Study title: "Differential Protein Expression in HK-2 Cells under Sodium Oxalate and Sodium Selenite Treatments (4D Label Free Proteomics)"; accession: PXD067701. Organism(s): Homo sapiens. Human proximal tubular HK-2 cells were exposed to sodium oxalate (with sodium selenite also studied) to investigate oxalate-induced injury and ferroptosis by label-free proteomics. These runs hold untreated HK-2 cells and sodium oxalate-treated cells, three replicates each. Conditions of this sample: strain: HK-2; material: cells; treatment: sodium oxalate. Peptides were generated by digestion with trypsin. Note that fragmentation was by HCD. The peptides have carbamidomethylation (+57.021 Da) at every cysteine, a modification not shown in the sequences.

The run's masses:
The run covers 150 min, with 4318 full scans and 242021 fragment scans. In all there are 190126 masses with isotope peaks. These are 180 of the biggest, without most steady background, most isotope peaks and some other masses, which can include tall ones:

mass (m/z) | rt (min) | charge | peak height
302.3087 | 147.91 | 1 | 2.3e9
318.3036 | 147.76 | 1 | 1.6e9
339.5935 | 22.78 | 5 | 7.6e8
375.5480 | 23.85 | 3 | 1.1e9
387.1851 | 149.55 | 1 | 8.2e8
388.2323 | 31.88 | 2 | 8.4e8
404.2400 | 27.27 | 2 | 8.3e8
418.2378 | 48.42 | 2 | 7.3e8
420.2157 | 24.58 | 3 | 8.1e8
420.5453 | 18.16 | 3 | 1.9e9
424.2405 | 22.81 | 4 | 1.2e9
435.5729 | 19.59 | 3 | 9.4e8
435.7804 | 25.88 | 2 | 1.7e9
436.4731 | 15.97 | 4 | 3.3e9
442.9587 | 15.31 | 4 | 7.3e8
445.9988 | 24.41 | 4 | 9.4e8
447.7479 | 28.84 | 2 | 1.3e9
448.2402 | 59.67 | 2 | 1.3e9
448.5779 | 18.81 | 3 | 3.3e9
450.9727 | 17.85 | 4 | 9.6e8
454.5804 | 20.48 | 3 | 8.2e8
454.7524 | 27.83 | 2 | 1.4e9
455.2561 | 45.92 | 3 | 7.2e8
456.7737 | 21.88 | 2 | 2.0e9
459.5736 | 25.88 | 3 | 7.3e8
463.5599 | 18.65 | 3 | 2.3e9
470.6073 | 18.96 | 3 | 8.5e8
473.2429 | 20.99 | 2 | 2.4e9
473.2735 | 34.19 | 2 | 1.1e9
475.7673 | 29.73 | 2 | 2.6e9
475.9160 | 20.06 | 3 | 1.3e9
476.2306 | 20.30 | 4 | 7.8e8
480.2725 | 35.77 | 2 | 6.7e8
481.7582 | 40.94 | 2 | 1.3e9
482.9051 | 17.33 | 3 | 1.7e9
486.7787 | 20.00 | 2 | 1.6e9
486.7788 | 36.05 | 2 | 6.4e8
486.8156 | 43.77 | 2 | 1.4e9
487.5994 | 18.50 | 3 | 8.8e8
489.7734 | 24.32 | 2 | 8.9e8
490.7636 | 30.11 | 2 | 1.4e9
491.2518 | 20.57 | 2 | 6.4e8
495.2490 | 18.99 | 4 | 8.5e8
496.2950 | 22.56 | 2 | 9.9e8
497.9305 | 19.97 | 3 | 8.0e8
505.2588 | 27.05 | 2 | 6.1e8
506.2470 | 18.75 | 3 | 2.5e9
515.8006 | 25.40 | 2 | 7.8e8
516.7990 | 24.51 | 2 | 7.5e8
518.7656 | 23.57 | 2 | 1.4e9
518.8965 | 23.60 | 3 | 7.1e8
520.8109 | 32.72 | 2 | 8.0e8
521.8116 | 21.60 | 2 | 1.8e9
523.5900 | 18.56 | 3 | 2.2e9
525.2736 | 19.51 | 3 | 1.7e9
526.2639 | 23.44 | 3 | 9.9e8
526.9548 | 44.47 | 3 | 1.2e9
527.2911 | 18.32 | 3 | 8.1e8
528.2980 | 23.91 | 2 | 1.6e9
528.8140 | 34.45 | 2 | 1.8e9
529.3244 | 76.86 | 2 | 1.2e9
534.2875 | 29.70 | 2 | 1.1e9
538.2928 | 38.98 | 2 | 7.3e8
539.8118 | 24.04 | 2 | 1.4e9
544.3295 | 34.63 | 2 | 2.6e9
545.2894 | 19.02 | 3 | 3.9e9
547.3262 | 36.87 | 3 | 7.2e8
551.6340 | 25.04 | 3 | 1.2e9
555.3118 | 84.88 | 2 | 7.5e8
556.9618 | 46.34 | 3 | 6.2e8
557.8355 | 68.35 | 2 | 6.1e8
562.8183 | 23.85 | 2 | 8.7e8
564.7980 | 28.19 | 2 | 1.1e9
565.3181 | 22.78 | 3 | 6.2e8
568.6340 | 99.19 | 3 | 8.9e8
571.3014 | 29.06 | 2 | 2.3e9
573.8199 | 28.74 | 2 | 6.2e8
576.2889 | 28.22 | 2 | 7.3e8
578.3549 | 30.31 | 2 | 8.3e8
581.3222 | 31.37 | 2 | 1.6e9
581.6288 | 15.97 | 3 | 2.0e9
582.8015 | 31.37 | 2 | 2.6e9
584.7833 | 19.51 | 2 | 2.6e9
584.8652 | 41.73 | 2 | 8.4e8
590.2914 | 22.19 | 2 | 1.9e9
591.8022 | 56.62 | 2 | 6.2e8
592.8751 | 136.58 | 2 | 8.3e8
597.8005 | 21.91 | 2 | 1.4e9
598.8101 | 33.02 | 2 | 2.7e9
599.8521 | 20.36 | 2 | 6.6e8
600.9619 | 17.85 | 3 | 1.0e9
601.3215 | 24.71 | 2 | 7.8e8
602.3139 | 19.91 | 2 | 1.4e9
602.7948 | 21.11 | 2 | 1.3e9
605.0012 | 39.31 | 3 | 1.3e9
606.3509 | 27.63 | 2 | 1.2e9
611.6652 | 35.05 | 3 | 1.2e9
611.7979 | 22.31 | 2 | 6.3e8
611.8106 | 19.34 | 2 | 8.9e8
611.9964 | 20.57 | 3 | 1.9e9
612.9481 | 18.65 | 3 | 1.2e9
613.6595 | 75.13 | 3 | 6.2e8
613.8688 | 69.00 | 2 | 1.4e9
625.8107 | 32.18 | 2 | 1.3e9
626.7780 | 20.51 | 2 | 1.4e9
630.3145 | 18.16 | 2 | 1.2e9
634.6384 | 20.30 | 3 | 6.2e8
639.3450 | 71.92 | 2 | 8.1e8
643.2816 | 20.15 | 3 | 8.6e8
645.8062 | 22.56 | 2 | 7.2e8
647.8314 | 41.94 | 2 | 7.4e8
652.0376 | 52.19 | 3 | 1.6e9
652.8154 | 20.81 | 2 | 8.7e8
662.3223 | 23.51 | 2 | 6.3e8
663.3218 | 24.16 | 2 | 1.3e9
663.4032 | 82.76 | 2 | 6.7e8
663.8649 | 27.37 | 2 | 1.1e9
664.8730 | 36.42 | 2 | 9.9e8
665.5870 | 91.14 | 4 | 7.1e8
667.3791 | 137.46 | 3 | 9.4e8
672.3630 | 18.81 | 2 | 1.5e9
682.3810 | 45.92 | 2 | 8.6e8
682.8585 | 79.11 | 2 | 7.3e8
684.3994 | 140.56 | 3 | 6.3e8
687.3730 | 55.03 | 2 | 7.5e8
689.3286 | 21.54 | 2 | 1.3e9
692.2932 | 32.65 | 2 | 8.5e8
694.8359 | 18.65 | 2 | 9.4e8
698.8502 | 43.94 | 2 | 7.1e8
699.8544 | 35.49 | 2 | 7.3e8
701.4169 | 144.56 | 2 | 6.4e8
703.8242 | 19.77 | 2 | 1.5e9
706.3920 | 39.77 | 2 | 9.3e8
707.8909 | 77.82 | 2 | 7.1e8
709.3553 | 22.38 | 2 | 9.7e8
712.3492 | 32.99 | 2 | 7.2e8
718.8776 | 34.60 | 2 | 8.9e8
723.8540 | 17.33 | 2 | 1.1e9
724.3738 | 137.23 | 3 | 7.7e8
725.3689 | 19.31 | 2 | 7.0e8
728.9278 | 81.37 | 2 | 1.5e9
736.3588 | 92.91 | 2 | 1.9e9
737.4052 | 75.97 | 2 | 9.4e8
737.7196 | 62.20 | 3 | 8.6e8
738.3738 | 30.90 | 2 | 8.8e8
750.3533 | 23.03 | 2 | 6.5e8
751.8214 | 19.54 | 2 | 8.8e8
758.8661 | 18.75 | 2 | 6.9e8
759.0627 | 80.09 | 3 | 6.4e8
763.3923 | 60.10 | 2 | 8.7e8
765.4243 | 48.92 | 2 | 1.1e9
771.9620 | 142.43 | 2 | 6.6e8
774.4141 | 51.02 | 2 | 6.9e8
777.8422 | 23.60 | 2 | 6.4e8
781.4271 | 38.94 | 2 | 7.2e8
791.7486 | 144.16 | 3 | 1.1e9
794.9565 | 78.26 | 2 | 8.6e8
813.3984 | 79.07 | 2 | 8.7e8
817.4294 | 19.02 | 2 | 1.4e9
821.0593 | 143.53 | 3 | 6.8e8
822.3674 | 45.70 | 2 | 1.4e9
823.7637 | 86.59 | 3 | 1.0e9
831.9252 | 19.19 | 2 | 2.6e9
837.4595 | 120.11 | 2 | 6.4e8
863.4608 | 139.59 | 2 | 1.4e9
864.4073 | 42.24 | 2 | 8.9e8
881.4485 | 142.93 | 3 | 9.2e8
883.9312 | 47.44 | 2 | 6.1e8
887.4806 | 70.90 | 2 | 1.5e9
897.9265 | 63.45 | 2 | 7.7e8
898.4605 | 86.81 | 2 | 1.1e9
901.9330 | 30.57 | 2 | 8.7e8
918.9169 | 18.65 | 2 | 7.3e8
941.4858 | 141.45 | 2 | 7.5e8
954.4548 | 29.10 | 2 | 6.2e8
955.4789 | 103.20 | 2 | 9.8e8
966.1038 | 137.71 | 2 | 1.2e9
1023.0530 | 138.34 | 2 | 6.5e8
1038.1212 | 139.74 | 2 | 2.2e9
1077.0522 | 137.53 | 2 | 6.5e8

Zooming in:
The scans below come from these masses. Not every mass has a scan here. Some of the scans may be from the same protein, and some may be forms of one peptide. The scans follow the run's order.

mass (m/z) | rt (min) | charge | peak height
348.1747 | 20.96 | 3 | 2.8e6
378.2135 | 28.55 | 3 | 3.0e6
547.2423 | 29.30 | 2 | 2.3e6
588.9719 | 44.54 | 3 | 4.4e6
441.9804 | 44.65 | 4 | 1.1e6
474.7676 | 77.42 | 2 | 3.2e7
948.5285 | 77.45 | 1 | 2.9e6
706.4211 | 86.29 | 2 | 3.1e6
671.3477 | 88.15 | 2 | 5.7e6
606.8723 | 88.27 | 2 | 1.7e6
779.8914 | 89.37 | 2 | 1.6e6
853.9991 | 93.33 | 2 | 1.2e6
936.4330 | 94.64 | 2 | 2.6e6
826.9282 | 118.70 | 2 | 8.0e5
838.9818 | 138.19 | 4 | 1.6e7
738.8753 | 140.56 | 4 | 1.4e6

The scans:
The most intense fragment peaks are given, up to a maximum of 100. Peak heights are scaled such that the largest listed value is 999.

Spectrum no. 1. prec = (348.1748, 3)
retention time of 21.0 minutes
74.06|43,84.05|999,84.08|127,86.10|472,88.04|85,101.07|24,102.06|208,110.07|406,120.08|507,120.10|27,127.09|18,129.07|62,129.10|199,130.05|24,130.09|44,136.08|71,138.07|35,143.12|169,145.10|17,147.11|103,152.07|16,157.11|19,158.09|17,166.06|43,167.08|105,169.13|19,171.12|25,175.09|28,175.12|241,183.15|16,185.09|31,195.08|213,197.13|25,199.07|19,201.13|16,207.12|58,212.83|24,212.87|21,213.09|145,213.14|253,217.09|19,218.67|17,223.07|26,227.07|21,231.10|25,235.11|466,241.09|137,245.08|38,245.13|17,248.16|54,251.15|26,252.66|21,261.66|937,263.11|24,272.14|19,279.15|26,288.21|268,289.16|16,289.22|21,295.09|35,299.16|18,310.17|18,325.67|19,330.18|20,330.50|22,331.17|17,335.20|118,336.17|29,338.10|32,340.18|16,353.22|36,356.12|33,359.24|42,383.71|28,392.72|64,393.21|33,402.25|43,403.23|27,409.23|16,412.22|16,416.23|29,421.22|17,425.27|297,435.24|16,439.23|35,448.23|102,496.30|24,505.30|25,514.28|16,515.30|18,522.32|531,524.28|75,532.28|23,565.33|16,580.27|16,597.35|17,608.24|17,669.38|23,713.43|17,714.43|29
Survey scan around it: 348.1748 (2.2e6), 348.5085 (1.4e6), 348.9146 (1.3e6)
Peak assignments: 175.12 [y1] | 288.21 [y2] | 425.27 [y3] | 213.14 [y3(2+)] | 522.32 [y4] | 261.66 [y4(2+)] | 335.20 [y5(2+)] | 158.09 [y1-17] | 505.30 [y4-17] | 383.71 [y6-18(2+)] | 448.23 [y7-18(2+)] | 241.09 [b2-18] | 356.12 [b3-18] | 102.06 [a1] | 231.10 [a2] | 227.07 [int(ED-18)] | 235.11 [int(DF-28)] | 245.08 [int(ED)] | 245.13 [int(FP)] | 251.15 [int(HI)] | 263.11 [int(DF)] | 84.05 [imm. E-18] | 86.10 [imm. L/I] | 88.04 [imm. D] | 110.07 [imm. H] | 120.08 [imm. F]
Ranked matches: {"EEDFPHIR": "99%"}

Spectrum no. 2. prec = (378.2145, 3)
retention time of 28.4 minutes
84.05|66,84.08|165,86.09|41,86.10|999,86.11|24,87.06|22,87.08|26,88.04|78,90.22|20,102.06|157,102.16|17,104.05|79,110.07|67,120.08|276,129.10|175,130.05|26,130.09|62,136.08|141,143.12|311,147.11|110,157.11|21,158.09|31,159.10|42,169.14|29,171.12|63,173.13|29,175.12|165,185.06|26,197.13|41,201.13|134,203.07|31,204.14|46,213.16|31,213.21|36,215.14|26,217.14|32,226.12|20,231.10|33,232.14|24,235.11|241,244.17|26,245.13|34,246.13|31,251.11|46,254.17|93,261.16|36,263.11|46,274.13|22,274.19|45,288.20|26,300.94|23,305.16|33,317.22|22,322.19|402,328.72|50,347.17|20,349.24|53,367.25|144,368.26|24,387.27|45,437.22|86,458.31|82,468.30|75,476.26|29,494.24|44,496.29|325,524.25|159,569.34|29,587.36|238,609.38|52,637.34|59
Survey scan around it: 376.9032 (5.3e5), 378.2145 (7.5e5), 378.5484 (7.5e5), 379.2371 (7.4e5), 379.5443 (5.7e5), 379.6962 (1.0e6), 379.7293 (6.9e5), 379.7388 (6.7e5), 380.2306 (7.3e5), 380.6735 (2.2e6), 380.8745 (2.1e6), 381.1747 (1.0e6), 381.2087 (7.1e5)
Peak assignments: 175.12 [y1] | 322.19 [y2] | 437.22 [y3] | 524.25 [y4] | 637.34 [y5] | 254.17 [b2] | 367.25 [b3] | 496.29 [b4] | 609.38 [b5] | 157.11 [y1-18] | 158.09 [y1-17] | 305.16 [y2-17] | 349.24 [b3-18] | 468.30 [a4] | 173.13 [int(LS-28)] | 185.06 [int(SD-18)] | 201.13 [int(LS)] | 203.07 [int(SD)] | 235.11 [int(DF-28)] | 263.11 [int(DF)] | 84.05 [imm. E-18] | 86.10 [imm. L/I] | 88.04 [imm. D] | 102.06 [imm. E] | 120.08 [imm. F]
Ranked matches: {"RPLELSDFR": "99%"}

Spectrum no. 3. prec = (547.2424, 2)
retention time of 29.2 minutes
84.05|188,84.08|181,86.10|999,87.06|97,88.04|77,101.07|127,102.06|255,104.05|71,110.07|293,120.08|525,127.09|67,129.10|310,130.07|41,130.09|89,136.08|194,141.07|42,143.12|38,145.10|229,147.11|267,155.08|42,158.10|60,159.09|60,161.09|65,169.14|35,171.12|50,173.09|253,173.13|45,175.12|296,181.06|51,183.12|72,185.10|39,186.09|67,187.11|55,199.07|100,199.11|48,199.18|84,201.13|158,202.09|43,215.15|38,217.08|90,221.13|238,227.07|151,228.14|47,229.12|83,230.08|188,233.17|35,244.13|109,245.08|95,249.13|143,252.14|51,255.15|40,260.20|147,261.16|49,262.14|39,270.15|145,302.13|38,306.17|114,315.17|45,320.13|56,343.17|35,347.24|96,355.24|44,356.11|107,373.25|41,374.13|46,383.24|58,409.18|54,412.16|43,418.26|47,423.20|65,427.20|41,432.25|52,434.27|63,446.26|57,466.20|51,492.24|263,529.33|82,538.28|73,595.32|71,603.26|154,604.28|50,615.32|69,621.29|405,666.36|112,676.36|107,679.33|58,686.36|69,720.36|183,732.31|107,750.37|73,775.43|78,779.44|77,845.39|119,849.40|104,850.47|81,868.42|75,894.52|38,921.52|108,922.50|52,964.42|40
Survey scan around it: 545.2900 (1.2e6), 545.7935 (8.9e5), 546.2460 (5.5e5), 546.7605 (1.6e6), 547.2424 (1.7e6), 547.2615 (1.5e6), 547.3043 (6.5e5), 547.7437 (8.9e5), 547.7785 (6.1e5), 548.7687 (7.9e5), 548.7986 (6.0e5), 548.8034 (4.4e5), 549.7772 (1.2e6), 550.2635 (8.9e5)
Peak assignments: 175.12 [y1] | 306.17 [y2] | 492.24 [y3] | 621.29 [y4] | 720.36 [y5] | 849.40 [y6] | 964.42 [y7] | 245.08 [b2] | 374.13 [b3] | 158.10 [y1-17] | 603.26 [y4-18] | 227.07 [b2-18] | 356.11 [b3-18] | 102.06 [a1] | 217.08 [a2] | 84.05 [imm. E-18] | 88.04 [imm. D] | 104.05 [imm. M] | 159.09 [imm. W]
Ranked matches: {"EDEVEWMR": "99%"}

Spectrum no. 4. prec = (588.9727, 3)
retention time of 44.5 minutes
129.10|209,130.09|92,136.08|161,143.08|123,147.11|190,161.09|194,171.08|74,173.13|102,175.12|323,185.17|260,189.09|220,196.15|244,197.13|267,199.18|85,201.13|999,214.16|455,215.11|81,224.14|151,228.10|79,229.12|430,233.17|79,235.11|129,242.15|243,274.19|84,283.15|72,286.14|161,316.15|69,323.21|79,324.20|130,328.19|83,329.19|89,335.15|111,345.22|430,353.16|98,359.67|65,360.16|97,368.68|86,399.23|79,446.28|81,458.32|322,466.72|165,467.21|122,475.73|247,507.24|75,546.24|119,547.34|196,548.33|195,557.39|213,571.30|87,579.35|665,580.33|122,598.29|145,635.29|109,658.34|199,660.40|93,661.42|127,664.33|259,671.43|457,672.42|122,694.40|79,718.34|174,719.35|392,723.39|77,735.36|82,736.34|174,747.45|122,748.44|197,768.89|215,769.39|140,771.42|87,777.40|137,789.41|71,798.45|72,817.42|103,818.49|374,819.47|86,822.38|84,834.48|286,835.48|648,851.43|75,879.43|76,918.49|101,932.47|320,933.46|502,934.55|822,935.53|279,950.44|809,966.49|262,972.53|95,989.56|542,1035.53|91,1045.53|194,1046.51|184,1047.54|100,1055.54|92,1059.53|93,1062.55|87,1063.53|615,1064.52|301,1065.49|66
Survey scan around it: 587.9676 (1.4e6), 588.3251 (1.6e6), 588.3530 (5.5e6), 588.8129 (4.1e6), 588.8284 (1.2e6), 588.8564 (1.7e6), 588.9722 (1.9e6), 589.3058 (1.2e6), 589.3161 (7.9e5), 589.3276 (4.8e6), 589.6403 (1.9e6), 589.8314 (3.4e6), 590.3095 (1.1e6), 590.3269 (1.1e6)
Peak assignments: 147.11 [y1] | 658.34 [y6] | 771.42 [y7] | 918.49 [y8] | 1055.54 [y9] | 719.35 [y13(2+)] | 768.89 [y14(2+)] | 229.12 [b2] | 328.19 [b3] | 129.10 [y1-18] | 130.09 [y1-17] | 201.13 [a2]
Ranked matches: {"DLVGMGHHFLPSEPTK": "90%"}

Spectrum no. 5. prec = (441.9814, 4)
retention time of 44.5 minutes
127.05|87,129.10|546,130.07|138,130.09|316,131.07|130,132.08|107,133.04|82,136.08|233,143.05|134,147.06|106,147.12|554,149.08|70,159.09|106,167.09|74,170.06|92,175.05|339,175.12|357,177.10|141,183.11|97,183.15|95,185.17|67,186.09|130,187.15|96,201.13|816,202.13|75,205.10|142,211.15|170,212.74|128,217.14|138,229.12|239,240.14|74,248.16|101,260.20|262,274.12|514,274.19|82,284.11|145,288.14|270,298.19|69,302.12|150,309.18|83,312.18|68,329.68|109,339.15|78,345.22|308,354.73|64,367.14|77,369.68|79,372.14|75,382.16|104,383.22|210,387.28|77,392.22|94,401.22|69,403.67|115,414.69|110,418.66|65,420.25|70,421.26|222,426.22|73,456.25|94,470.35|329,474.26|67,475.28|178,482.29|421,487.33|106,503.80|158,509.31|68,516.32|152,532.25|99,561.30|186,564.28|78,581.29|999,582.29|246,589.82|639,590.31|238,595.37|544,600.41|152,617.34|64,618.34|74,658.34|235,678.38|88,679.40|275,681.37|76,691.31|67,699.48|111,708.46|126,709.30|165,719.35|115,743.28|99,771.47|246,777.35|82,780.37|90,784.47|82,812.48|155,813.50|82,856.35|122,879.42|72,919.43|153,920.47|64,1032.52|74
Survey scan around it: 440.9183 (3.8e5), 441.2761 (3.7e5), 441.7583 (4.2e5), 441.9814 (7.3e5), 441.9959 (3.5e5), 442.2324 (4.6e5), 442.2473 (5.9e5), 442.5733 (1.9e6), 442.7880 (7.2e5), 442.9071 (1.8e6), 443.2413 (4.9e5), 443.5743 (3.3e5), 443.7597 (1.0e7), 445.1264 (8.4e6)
Same neutral mass as scan 4, in a different charge state and at about the same time. Shared peaks include scan 4's b2, y1, y6 and y13(2+).
Peak assignments: 147.12 [y1] | 248.16 [y2] | 345.22 [y3] | 474.26 [y4] | 561.30 [y5] | 658.34 [y6] | 329.68 [y6(2+)] | 719.35 [y13(2+)] | 229.12 [b2] | 129.10 [y1-18] | 130.09 [y1-17] | 456.25 [y4-18] | 201.13 [a2]
Ranked matches: {"DLVGMGHHFLPSEPTK": "90%"}

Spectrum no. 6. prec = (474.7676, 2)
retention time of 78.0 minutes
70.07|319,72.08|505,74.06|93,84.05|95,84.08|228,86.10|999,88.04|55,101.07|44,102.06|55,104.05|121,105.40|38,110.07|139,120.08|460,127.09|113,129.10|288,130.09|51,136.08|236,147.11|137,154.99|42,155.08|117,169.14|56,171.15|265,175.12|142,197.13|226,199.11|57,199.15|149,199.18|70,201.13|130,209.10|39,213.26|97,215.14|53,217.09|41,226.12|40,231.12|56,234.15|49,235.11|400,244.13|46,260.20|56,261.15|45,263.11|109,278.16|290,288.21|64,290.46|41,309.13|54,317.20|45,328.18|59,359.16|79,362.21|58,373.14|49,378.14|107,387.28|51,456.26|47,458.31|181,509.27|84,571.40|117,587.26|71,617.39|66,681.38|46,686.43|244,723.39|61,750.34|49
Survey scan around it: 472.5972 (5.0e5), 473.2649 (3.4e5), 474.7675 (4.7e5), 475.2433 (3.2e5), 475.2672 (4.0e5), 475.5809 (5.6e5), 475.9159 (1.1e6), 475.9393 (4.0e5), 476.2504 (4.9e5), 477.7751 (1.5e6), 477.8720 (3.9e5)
Peak assignments: 175.12 [y1] | 288.21 [y2] | 387.28 [y3] | 458.31 [y4] | 571.40 [y5] | 686.43 [y6] | 263.11 [b2] | 378.14 [b3] | 88.04 [a1] | 235.11 [a2] | 72.08 [imm. V] | 86.10 [imm. L/I] | 120.08 [imm. F]
Ranked matches: {"DFDIAVLR": "99%"}

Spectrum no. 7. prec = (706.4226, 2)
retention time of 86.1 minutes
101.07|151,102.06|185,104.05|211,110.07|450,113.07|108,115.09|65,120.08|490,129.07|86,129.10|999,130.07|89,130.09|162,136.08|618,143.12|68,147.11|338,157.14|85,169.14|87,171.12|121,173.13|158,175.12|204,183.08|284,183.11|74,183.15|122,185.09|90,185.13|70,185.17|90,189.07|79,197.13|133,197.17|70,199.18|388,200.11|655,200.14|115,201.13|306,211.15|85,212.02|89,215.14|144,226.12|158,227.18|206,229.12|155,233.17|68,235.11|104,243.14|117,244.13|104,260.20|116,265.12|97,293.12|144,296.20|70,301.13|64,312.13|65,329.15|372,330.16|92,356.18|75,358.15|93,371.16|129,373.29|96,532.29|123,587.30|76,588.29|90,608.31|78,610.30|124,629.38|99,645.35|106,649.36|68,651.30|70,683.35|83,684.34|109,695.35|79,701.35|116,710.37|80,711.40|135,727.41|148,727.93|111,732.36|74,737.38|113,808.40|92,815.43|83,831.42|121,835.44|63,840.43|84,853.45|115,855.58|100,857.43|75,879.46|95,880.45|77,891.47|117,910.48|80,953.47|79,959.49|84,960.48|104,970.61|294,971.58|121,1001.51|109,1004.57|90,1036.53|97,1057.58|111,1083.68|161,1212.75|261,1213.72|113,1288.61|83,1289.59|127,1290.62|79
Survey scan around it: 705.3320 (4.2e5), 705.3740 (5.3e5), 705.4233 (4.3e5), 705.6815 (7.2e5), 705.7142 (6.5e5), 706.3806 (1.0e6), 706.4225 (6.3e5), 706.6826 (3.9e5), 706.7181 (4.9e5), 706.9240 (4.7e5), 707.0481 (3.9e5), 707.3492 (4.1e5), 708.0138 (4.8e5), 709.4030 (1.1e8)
Peak assignments: 147.11 [y1] | 260.20 [y2] | 373.29 [y3] | 855.58 [y8] | 970.61 [y9] | 1083.68 [y10] | 1212.75 [y11] | 200.11 [b2] | 329.15 [b3] | 129.10 [y1-18] | 130.09 [y1-17] | 183.08 [b2-17] | 312.13 [b3-17] | 101.07 [imm. Q] | 102.06 [imm. E]
Ranked matches: {"AQEIDGQALLLLK": "99%"}

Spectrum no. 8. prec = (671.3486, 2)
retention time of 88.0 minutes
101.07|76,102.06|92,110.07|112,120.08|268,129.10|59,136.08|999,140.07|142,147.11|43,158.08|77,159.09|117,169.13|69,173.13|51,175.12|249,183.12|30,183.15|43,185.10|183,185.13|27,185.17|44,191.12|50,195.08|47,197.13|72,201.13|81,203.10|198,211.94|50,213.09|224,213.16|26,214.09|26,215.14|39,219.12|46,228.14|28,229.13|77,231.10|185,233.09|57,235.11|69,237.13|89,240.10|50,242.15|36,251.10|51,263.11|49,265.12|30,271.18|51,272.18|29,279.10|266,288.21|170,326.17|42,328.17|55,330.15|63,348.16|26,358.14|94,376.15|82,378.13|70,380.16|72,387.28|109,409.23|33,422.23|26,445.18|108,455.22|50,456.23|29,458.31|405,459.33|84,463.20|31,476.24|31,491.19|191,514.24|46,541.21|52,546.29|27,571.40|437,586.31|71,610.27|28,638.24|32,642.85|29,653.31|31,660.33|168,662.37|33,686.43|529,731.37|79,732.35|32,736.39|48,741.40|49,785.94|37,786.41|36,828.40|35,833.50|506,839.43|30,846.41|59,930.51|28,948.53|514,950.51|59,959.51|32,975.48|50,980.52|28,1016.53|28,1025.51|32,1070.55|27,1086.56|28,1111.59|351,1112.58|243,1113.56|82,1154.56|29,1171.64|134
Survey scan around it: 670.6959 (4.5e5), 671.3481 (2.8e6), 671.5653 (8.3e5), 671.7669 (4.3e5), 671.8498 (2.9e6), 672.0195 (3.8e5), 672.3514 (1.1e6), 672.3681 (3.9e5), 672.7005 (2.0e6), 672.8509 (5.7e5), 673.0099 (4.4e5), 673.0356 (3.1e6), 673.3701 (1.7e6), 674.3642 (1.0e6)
Relative to scan 6, this peptide measures about 393.16 Da heavier. Shared peaks include that scan's y1, y2, y3, y4, y5 and y6.
Peak assignments: 175.12 [y1] | 288.21 [y2] | 387.28 [y3] | 458.31 [y4] | 571.40 [y5] | 686.43 [y6] | 833.50 [y7] | 948.53 [y8] | 1111.59 [y9] | 231.10 [b2] | 271.18 [y2-17] | 930.51 [y8-18] | 213.09 [b2-18] | 376.15 [b3-18] | 491.19 [b4-18] | 102.06 [a1] | 203.10 [a2] | 185.13 [int(IA)] | 185.17 [int(VL-28)] | 213.16 [int(VL)] | 235.11 [int(DF-28)] | 237.13 [int(TY-28)] | 251.10 [int(YD-28)] | 263.11 [int(DF)] | 265.12 [int(TY)] | 279.10 [int(YD)] | 378.13 [int(DFD)] | 120.08 [imm. F] | 136.08 [imm. Y]
Ranked matches: {"ETYDFDIAVLR": "99%"}

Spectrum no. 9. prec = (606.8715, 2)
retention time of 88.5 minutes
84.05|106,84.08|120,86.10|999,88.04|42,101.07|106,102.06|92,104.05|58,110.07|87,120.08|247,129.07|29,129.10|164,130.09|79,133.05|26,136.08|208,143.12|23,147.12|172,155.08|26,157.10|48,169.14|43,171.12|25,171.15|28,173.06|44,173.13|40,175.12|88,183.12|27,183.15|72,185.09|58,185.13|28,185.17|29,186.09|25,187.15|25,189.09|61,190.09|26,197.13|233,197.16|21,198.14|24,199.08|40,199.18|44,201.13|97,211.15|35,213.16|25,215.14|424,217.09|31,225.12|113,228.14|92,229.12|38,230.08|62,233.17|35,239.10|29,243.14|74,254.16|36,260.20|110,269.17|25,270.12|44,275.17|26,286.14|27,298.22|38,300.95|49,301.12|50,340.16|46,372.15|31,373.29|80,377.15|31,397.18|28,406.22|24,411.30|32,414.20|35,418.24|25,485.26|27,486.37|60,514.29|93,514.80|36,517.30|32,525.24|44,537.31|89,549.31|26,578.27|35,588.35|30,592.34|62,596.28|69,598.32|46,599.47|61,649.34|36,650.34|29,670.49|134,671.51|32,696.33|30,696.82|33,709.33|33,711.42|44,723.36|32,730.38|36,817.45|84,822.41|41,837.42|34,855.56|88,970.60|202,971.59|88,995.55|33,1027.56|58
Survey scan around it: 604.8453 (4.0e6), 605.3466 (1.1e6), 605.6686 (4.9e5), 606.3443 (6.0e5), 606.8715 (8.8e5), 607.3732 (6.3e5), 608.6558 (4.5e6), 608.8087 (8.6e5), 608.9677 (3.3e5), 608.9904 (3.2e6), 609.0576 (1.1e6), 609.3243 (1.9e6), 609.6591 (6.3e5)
Compared with scan 7, the neutral mass is about 199.10 Da lighter. The peaks in common include that scan's y1, y2, y3 and y9.
Peak assignments: 147.12 [y1] | 260.20 [y2] | 373.29 [y3] | 486.37 [y4] | 670.49 [y6] | 970.60 [y9] | 243.14 [b2] | 129.10 [y1-18] | 130.09 [y1-17] | 225.12 [b2-18] | 340.16 [b3-18] | 397.18 [b4-18] | 525.24 [b5-18] | 596.28 [b6-18] | 102.06 [a1] | 215.14 [a2] | 286.14 [int(IDG)] | 298.22 [int(ALL)] | 372.15 [int(DGQA)] | 411.30 [int(ALLL)] | 414.20 [int(IDGQ)] | 84.05 [imm. E-18] | 84.08 [imm. K-17] | 86.10 [imm. L/I] | 88.04 [imm. D] | 101.07 [imm. Q]
Ranked matches: {"EIDGQALLLLK": "99%"}

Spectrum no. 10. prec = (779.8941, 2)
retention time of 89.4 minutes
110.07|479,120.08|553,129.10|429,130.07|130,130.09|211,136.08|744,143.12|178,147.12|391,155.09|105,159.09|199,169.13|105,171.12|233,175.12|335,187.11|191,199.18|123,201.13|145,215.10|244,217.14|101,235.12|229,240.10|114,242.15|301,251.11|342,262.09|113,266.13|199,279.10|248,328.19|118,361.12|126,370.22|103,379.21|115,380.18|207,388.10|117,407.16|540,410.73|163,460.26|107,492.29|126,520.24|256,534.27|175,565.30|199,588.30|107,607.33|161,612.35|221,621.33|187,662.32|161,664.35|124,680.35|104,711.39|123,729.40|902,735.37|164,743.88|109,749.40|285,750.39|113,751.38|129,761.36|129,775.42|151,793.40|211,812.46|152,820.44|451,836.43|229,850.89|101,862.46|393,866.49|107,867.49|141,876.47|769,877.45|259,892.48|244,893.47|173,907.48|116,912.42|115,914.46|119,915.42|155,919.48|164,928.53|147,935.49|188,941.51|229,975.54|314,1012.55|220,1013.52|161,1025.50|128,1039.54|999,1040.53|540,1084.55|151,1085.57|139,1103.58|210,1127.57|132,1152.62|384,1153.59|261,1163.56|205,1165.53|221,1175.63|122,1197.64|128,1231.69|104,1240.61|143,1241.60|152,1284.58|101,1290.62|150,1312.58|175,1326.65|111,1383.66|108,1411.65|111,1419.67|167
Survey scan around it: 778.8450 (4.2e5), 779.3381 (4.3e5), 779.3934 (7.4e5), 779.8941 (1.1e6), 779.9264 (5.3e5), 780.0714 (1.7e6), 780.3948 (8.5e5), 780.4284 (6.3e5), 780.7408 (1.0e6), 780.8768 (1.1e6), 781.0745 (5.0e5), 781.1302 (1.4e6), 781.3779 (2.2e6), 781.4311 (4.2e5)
Peak assignments: 175.12 [y1] | 729.40 [y6] | 876.47 [y7] | 1039.54 [y8] | 1152.62 [y9] | 279.10 [b2] | 407.16 [b3] | 520.24 [b4] | 1040.53 [b8] | 711.39 [y6-18] | 251.11 [a2] | 120.08 [imm. F] | 136.08 [imm. Y]
Ranked matches: {"DYQLYFPITQDR": "99%"}

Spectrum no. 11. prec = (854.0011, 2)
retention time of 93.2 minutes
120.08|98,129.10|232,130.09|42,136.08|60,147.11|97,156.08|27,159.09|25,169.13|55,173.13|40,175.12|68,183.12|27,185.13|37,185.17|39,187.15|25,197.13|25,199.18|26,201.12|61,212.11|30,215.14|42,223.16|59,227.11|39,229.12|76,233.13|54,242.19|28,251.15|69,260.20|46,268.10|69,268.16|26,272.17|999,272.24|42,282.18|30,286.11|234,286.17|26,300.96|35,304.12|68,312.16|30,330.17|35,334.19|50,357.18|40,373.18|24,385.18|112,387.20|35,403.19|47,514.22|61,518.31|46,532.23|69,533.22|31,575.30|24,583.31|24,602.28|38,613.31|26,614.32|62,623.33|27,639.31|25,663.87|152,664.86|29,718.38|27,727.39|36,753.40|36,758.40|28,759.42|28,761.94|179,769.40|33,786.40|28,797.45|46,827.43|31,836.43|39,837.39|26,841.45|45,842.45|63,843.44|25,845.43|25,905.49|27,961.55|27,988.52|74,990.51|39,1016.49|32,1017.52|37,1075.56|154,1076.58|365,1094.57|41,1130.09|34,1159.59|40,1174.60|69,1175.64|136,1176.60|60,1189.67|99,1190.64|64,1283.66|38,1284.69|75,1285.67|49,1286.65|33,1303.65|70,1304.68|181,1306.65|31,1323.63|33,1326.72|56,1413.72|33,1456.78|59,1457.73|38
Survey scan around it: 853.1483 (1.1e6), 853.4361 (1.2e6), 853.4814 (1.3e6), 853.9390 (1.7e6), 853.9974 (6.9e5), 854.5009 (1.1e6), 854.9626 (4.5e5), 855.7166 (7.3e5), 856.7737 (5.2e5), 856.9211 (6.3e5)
Peak assignments: 147.11 [y1] | 260.20 [y2] | 961.55 [y9] | 1076.58 [y10] | 1189.67 [y11] | 1326.72 [y12] | 663.87 [y12(2+)] | 761.94 [y14(2+)] | 797.45 [y15(2+)] | 185.13 [b2] | 282.18 [b3] | 518.31 [b5] | 1176.60 [b11] | 129.10 [y1-18] | 130.09 [y1-17] | 623.33 [b12-18(2+)]
Ranked matches: {"IAPVHIDTESISALIK": "99%"}

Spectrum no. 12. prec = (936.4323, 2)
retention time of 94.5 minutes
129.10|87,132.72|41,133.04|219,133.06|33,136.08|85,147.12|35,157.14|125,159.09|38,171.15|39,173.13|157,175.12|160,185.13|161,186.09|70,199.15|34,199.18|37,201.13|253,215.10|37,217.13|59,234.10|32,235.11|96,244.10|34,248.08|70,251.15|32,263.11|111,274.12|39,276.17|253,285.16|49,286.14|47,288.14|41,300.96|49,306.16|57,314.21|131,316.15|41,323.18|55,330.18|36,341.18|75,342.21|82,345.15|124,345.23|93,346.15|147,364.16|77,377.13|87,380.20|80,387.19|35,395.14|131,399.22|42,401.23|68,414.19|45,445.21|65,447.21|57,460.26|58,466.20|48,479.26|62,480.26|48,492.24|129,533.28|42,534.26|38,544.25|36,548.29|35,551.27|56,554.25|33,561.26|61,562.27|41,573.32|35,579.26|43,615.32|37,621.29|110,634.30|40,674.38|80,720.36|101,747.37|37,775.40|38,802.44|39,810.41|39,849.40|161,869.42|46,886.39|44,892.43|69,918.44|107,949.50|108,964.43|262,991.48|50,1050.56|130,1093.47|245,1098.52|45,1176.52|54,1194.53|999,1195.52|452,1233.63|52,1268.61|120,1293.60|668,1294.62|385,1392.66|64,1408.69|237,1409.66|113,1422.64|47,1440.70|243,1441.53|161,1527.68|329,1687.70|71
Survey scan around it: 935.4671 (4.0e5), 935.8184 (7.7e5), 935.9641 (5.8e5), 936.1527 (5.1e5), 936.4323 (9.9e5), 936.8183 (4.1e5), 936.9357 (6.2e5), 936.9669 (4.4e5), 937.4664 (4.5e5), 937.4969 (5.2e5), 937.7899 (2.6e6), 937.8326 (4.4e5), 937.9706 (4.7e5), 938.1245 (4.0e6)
Compared with scan 3, this peptide measures about 778.38 Da heavier. Recurring here: scan 3's y1, y2, y3, y4, y5, y6 and y7.
Peak assignments: 175.12 [y1] | 306.16 [y2] | 492.24 [y3] | 621.29 [y4] | 720.36 [y5] | 849.40 [y6] | 964.43 [y7] | 1093.47 [y8] | 1194.53 [y9] | 1293.60 [y10] | 1527.68 [y12] | 1687.70 [y13] | 185.13 [b2] | 579.26 [b5] | 1176.52 [y9-18] | 1422.64 [y11-18] | 414.19 [b4-18] | 561.26 [b5-18] | 157.14 [a2] | 377.13 [int(CSF-18)] | 395.14 [int(CSF)] | 544.25 [int(EVEW)] | 133.04 [imm. C(cam)] | 159.09 [imm. W]
Ranked matches: {"ALCSFVTEDEVEWMR": "99%"}

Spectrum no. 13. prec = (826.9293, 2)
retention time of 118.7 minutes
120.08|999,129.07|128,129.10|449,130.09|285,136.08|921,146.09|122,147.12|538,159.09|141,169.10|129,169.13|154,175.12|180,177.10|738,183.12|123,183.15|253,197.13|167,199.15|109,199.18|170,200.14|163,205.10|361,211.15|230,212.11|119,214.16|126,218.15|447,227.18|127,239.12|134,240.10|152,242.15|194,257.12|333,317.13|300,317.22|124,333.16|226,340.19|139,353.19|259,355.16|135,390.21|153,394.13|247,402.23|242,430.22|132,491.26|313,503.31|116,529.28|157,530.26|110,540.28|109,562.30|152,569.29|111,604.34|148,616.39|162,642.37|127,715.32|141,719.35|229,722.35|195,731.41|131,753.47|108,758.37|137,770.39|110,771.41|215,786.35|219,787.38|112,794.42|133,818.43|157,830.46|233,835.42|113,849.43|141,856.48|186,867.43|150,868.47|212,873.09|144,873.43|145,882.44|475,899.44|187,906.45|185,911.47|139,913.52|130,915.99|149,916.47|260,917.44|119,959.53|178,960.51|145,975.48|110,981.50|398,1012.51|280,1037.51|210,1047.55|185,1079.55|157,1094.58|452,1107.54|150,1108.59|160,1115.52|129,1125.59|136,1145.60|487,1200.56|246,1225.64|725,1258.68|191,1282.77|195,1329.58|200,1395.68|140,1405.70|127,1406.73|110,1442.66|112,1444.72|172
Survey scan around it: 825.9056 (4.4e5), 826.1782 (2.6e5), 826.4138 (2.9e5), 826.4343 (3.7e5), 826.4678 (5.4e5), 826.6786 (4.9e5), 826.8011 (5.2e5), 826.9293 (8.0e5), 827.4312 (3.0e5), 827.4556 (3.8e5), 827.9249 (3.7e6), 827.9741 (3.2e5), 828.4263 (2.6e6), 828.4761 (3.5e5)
Peak assignments: 147.12 [y1] | 218.15 [y2] | 491.26 [y4] | 562.30 [y5] | 835.42 [y7] | 906.45 [y8] | 1037.51 [y9] | 1200.56 [y10] | 1329.58 [y11] | 1442.66 [y12] | 770.39 [y13(2+)] | 211.15 [b2] | 129.10 [y1-18] | 130.09 [y1-17] | 183.15 [a2] | 136.08 [imm. Y]
Ranked matches: {"LPLEYMAICALCAK": "99%"}

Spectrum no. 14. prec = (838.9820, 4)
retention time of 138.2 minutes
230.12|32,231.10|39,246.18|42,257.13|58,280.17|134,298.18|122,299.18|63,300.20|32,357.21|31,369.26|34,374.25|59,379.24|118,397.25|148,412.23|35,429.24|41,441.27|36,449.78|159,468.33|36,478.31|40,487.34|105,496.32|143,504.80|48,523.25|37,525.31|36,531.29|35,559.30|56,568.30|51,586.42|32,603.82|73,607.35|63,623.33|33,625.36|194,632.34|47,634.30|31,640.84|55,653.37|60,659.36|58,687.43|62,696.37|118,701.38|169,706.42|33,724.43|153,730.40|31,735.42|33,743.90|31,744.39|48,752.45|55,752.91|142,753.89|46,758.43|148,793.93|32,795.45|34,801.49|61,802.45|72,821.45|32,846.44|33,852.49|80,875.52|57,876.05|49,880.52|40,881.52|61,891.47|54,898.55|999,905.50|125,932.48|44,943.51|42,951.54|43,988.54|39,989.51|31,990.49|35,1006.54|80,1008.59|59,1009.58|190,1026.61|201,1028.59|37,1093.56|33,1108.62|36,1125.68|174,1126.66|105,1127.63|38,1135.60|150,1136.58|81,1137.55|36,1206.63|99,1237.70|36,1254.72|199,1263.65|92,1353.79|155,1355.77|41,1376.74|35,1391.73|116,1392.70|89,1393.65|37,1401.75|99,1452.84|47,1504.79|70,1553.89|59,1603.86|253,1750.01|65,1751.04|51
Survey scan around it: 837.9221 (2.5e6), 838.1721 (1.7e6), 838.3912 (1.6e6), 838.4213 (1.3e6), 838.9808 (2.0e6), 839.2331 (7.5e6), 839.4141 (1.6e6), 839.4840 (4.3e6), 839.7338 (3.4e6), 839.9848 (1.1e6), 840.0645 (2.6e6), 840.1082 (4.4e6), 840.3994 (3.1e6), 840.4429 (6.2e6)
Peak assignments: none made
Ranked matches: no peptide assigned

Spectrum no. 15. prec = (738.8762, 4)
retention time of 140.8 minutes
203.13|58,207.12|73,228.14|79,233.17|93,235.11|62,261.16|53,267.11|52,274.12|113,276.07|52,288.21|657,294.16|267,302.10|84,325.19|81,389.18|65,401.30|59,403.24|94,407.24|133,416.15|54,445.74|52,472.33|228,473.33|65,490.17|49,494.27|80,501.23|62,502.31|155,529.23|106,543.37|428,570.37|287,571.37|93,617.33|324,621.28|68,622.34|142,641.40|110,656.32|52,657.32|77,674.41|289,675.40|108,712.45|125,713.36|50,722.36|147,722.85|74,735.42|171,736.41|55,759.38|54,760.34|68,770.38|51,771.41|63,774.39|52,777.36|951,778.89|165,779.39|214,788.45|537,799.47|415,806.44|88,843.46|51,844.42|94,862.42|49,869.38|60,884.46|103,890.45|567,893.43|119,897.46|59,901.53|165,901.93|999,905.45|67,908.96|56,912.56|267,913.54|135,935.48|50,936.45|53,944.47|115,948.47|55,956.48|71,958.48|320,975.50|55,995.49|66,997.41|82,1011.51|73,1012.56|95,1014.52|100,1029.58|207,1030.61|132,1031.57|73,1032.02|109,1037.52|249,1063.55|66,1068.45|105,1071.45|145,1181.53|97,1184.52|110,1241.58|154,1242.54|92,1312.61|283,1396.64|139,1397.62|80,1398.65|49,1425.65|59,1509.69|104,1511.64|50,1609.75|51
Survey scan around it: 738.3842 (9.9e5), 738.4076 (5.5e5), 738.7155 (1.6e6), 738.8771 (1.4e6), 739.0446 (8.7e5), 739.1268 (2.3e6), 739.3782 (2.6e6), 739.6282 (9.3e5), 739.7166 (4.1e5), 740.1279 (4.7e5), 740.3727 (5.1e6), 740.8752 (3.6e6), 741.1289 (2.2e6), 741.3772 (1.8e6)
Peak assignments: 288.21 [y2] | 403.24 [y3] | 502.31 [y4] | 617.33 [y5] | 777.36 [y6] | 389.18 [y6(2+)] | 890.45 [y7] | 445.74 [y7(2+)] | 1037.52 [y8] | 1396.64 [y11] | 294.16 [b3] | 407.24 [b4] | 494.27 [b5] | 622.34 [b6] | 735.42 [b7] | 806.44 [b8] | 1063.55 [b10] | 722.36 [b14(2+)] | 778.89 [b15(2+)] | 844.42 [b16(2+)] | 901.93 [b17(2+)] | 958.48 [b18(2+)] | 1032.02 [b19(2+)] | 779.39 [b21(3+)] | 760.34 [y6-17] | 936.45 [y16-18(2+)] | 788.45 [b8-18] | 656.32 [b13-17(2+)] | 713.36 [b14-18(2+)] | 770.38 [b15-17(2+)] | 893.43 [b17-17(2+)] | 233.17 [int(IF-28)] | 261.16 [int(IF)] | 274.12 [int(LC)] | 276.07 [int(CD)]
Ranked matches: {"GHVISQIAQEAGHDLMDIFLCDVDIR": "99%"}

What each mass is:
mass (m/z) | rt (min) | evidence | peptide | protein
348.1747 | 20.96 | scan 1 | EEDFPHIR | PDS5B
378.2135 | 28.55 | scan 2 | RPLELSDFR | TMPO
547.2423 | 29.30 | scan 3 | EDEVEWMR | MRPS9
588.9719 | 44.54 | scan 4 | DLVGMGHHFLPSEPTK | PHC2
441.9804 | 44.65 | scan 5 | DLVGMGHHFLPSEPTK | PHC2
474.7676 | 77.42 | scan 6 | DFDIAVLR | F10
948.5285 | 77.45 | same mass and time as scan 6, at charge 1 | DFDIAVLR | F10
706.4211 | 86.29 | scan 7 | AQEIDGQALLLLK | PHC2 (or a close relative)
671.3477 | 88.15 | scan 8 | ETYDFDIAVLR | F10
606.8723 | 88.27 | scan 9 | EIDGQALLLLK | PHC2 (or a close relative)
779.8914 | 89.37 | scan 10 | DYQLYFPITQDR | MRPS9
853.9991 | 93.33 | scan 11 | IAPVHIDTESISALIK | PDS5B
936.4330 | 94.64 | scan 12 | ALCSFVTEDEVEWMR | MRPS9
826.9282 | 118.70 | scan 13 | LPLEYMAICALCAK | PDS5B
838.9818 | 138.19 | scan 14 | not assigned | -
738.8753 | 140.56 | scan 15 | GHVISQIAQEAGHDLMDIFLCDVDIR | ERAL1

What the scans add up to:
- Scans 1, 11 and 13: 3 peptides of Sister chromatid cohesion protein PDS5 homolog B (PDS5B, Q9NTI5). These scans cover residues 608-623, 700-707 and 935-948 of its 1447 residues.
- Scans 3, 10 and 12: 3 peptides of Small ribosomal subunit protein uS9m (MRPS9, P82933). These scans cover residues 299-310 and 351-365 of its 396 residues.
- Scans 4, 5, 7 and 9: 3 peptides of Polyhomeotic-like protein 2 (PHC2, Q8IXK0). These scans cover residues 778-793 and 818-830 of its 858 residues. 2 of the peptides could also come from a close relative.
- Scans 6 and 8: 2 peptides of Coagulation factor X (F10, P00742). These scans cover residues 317-327 of its 488 residues.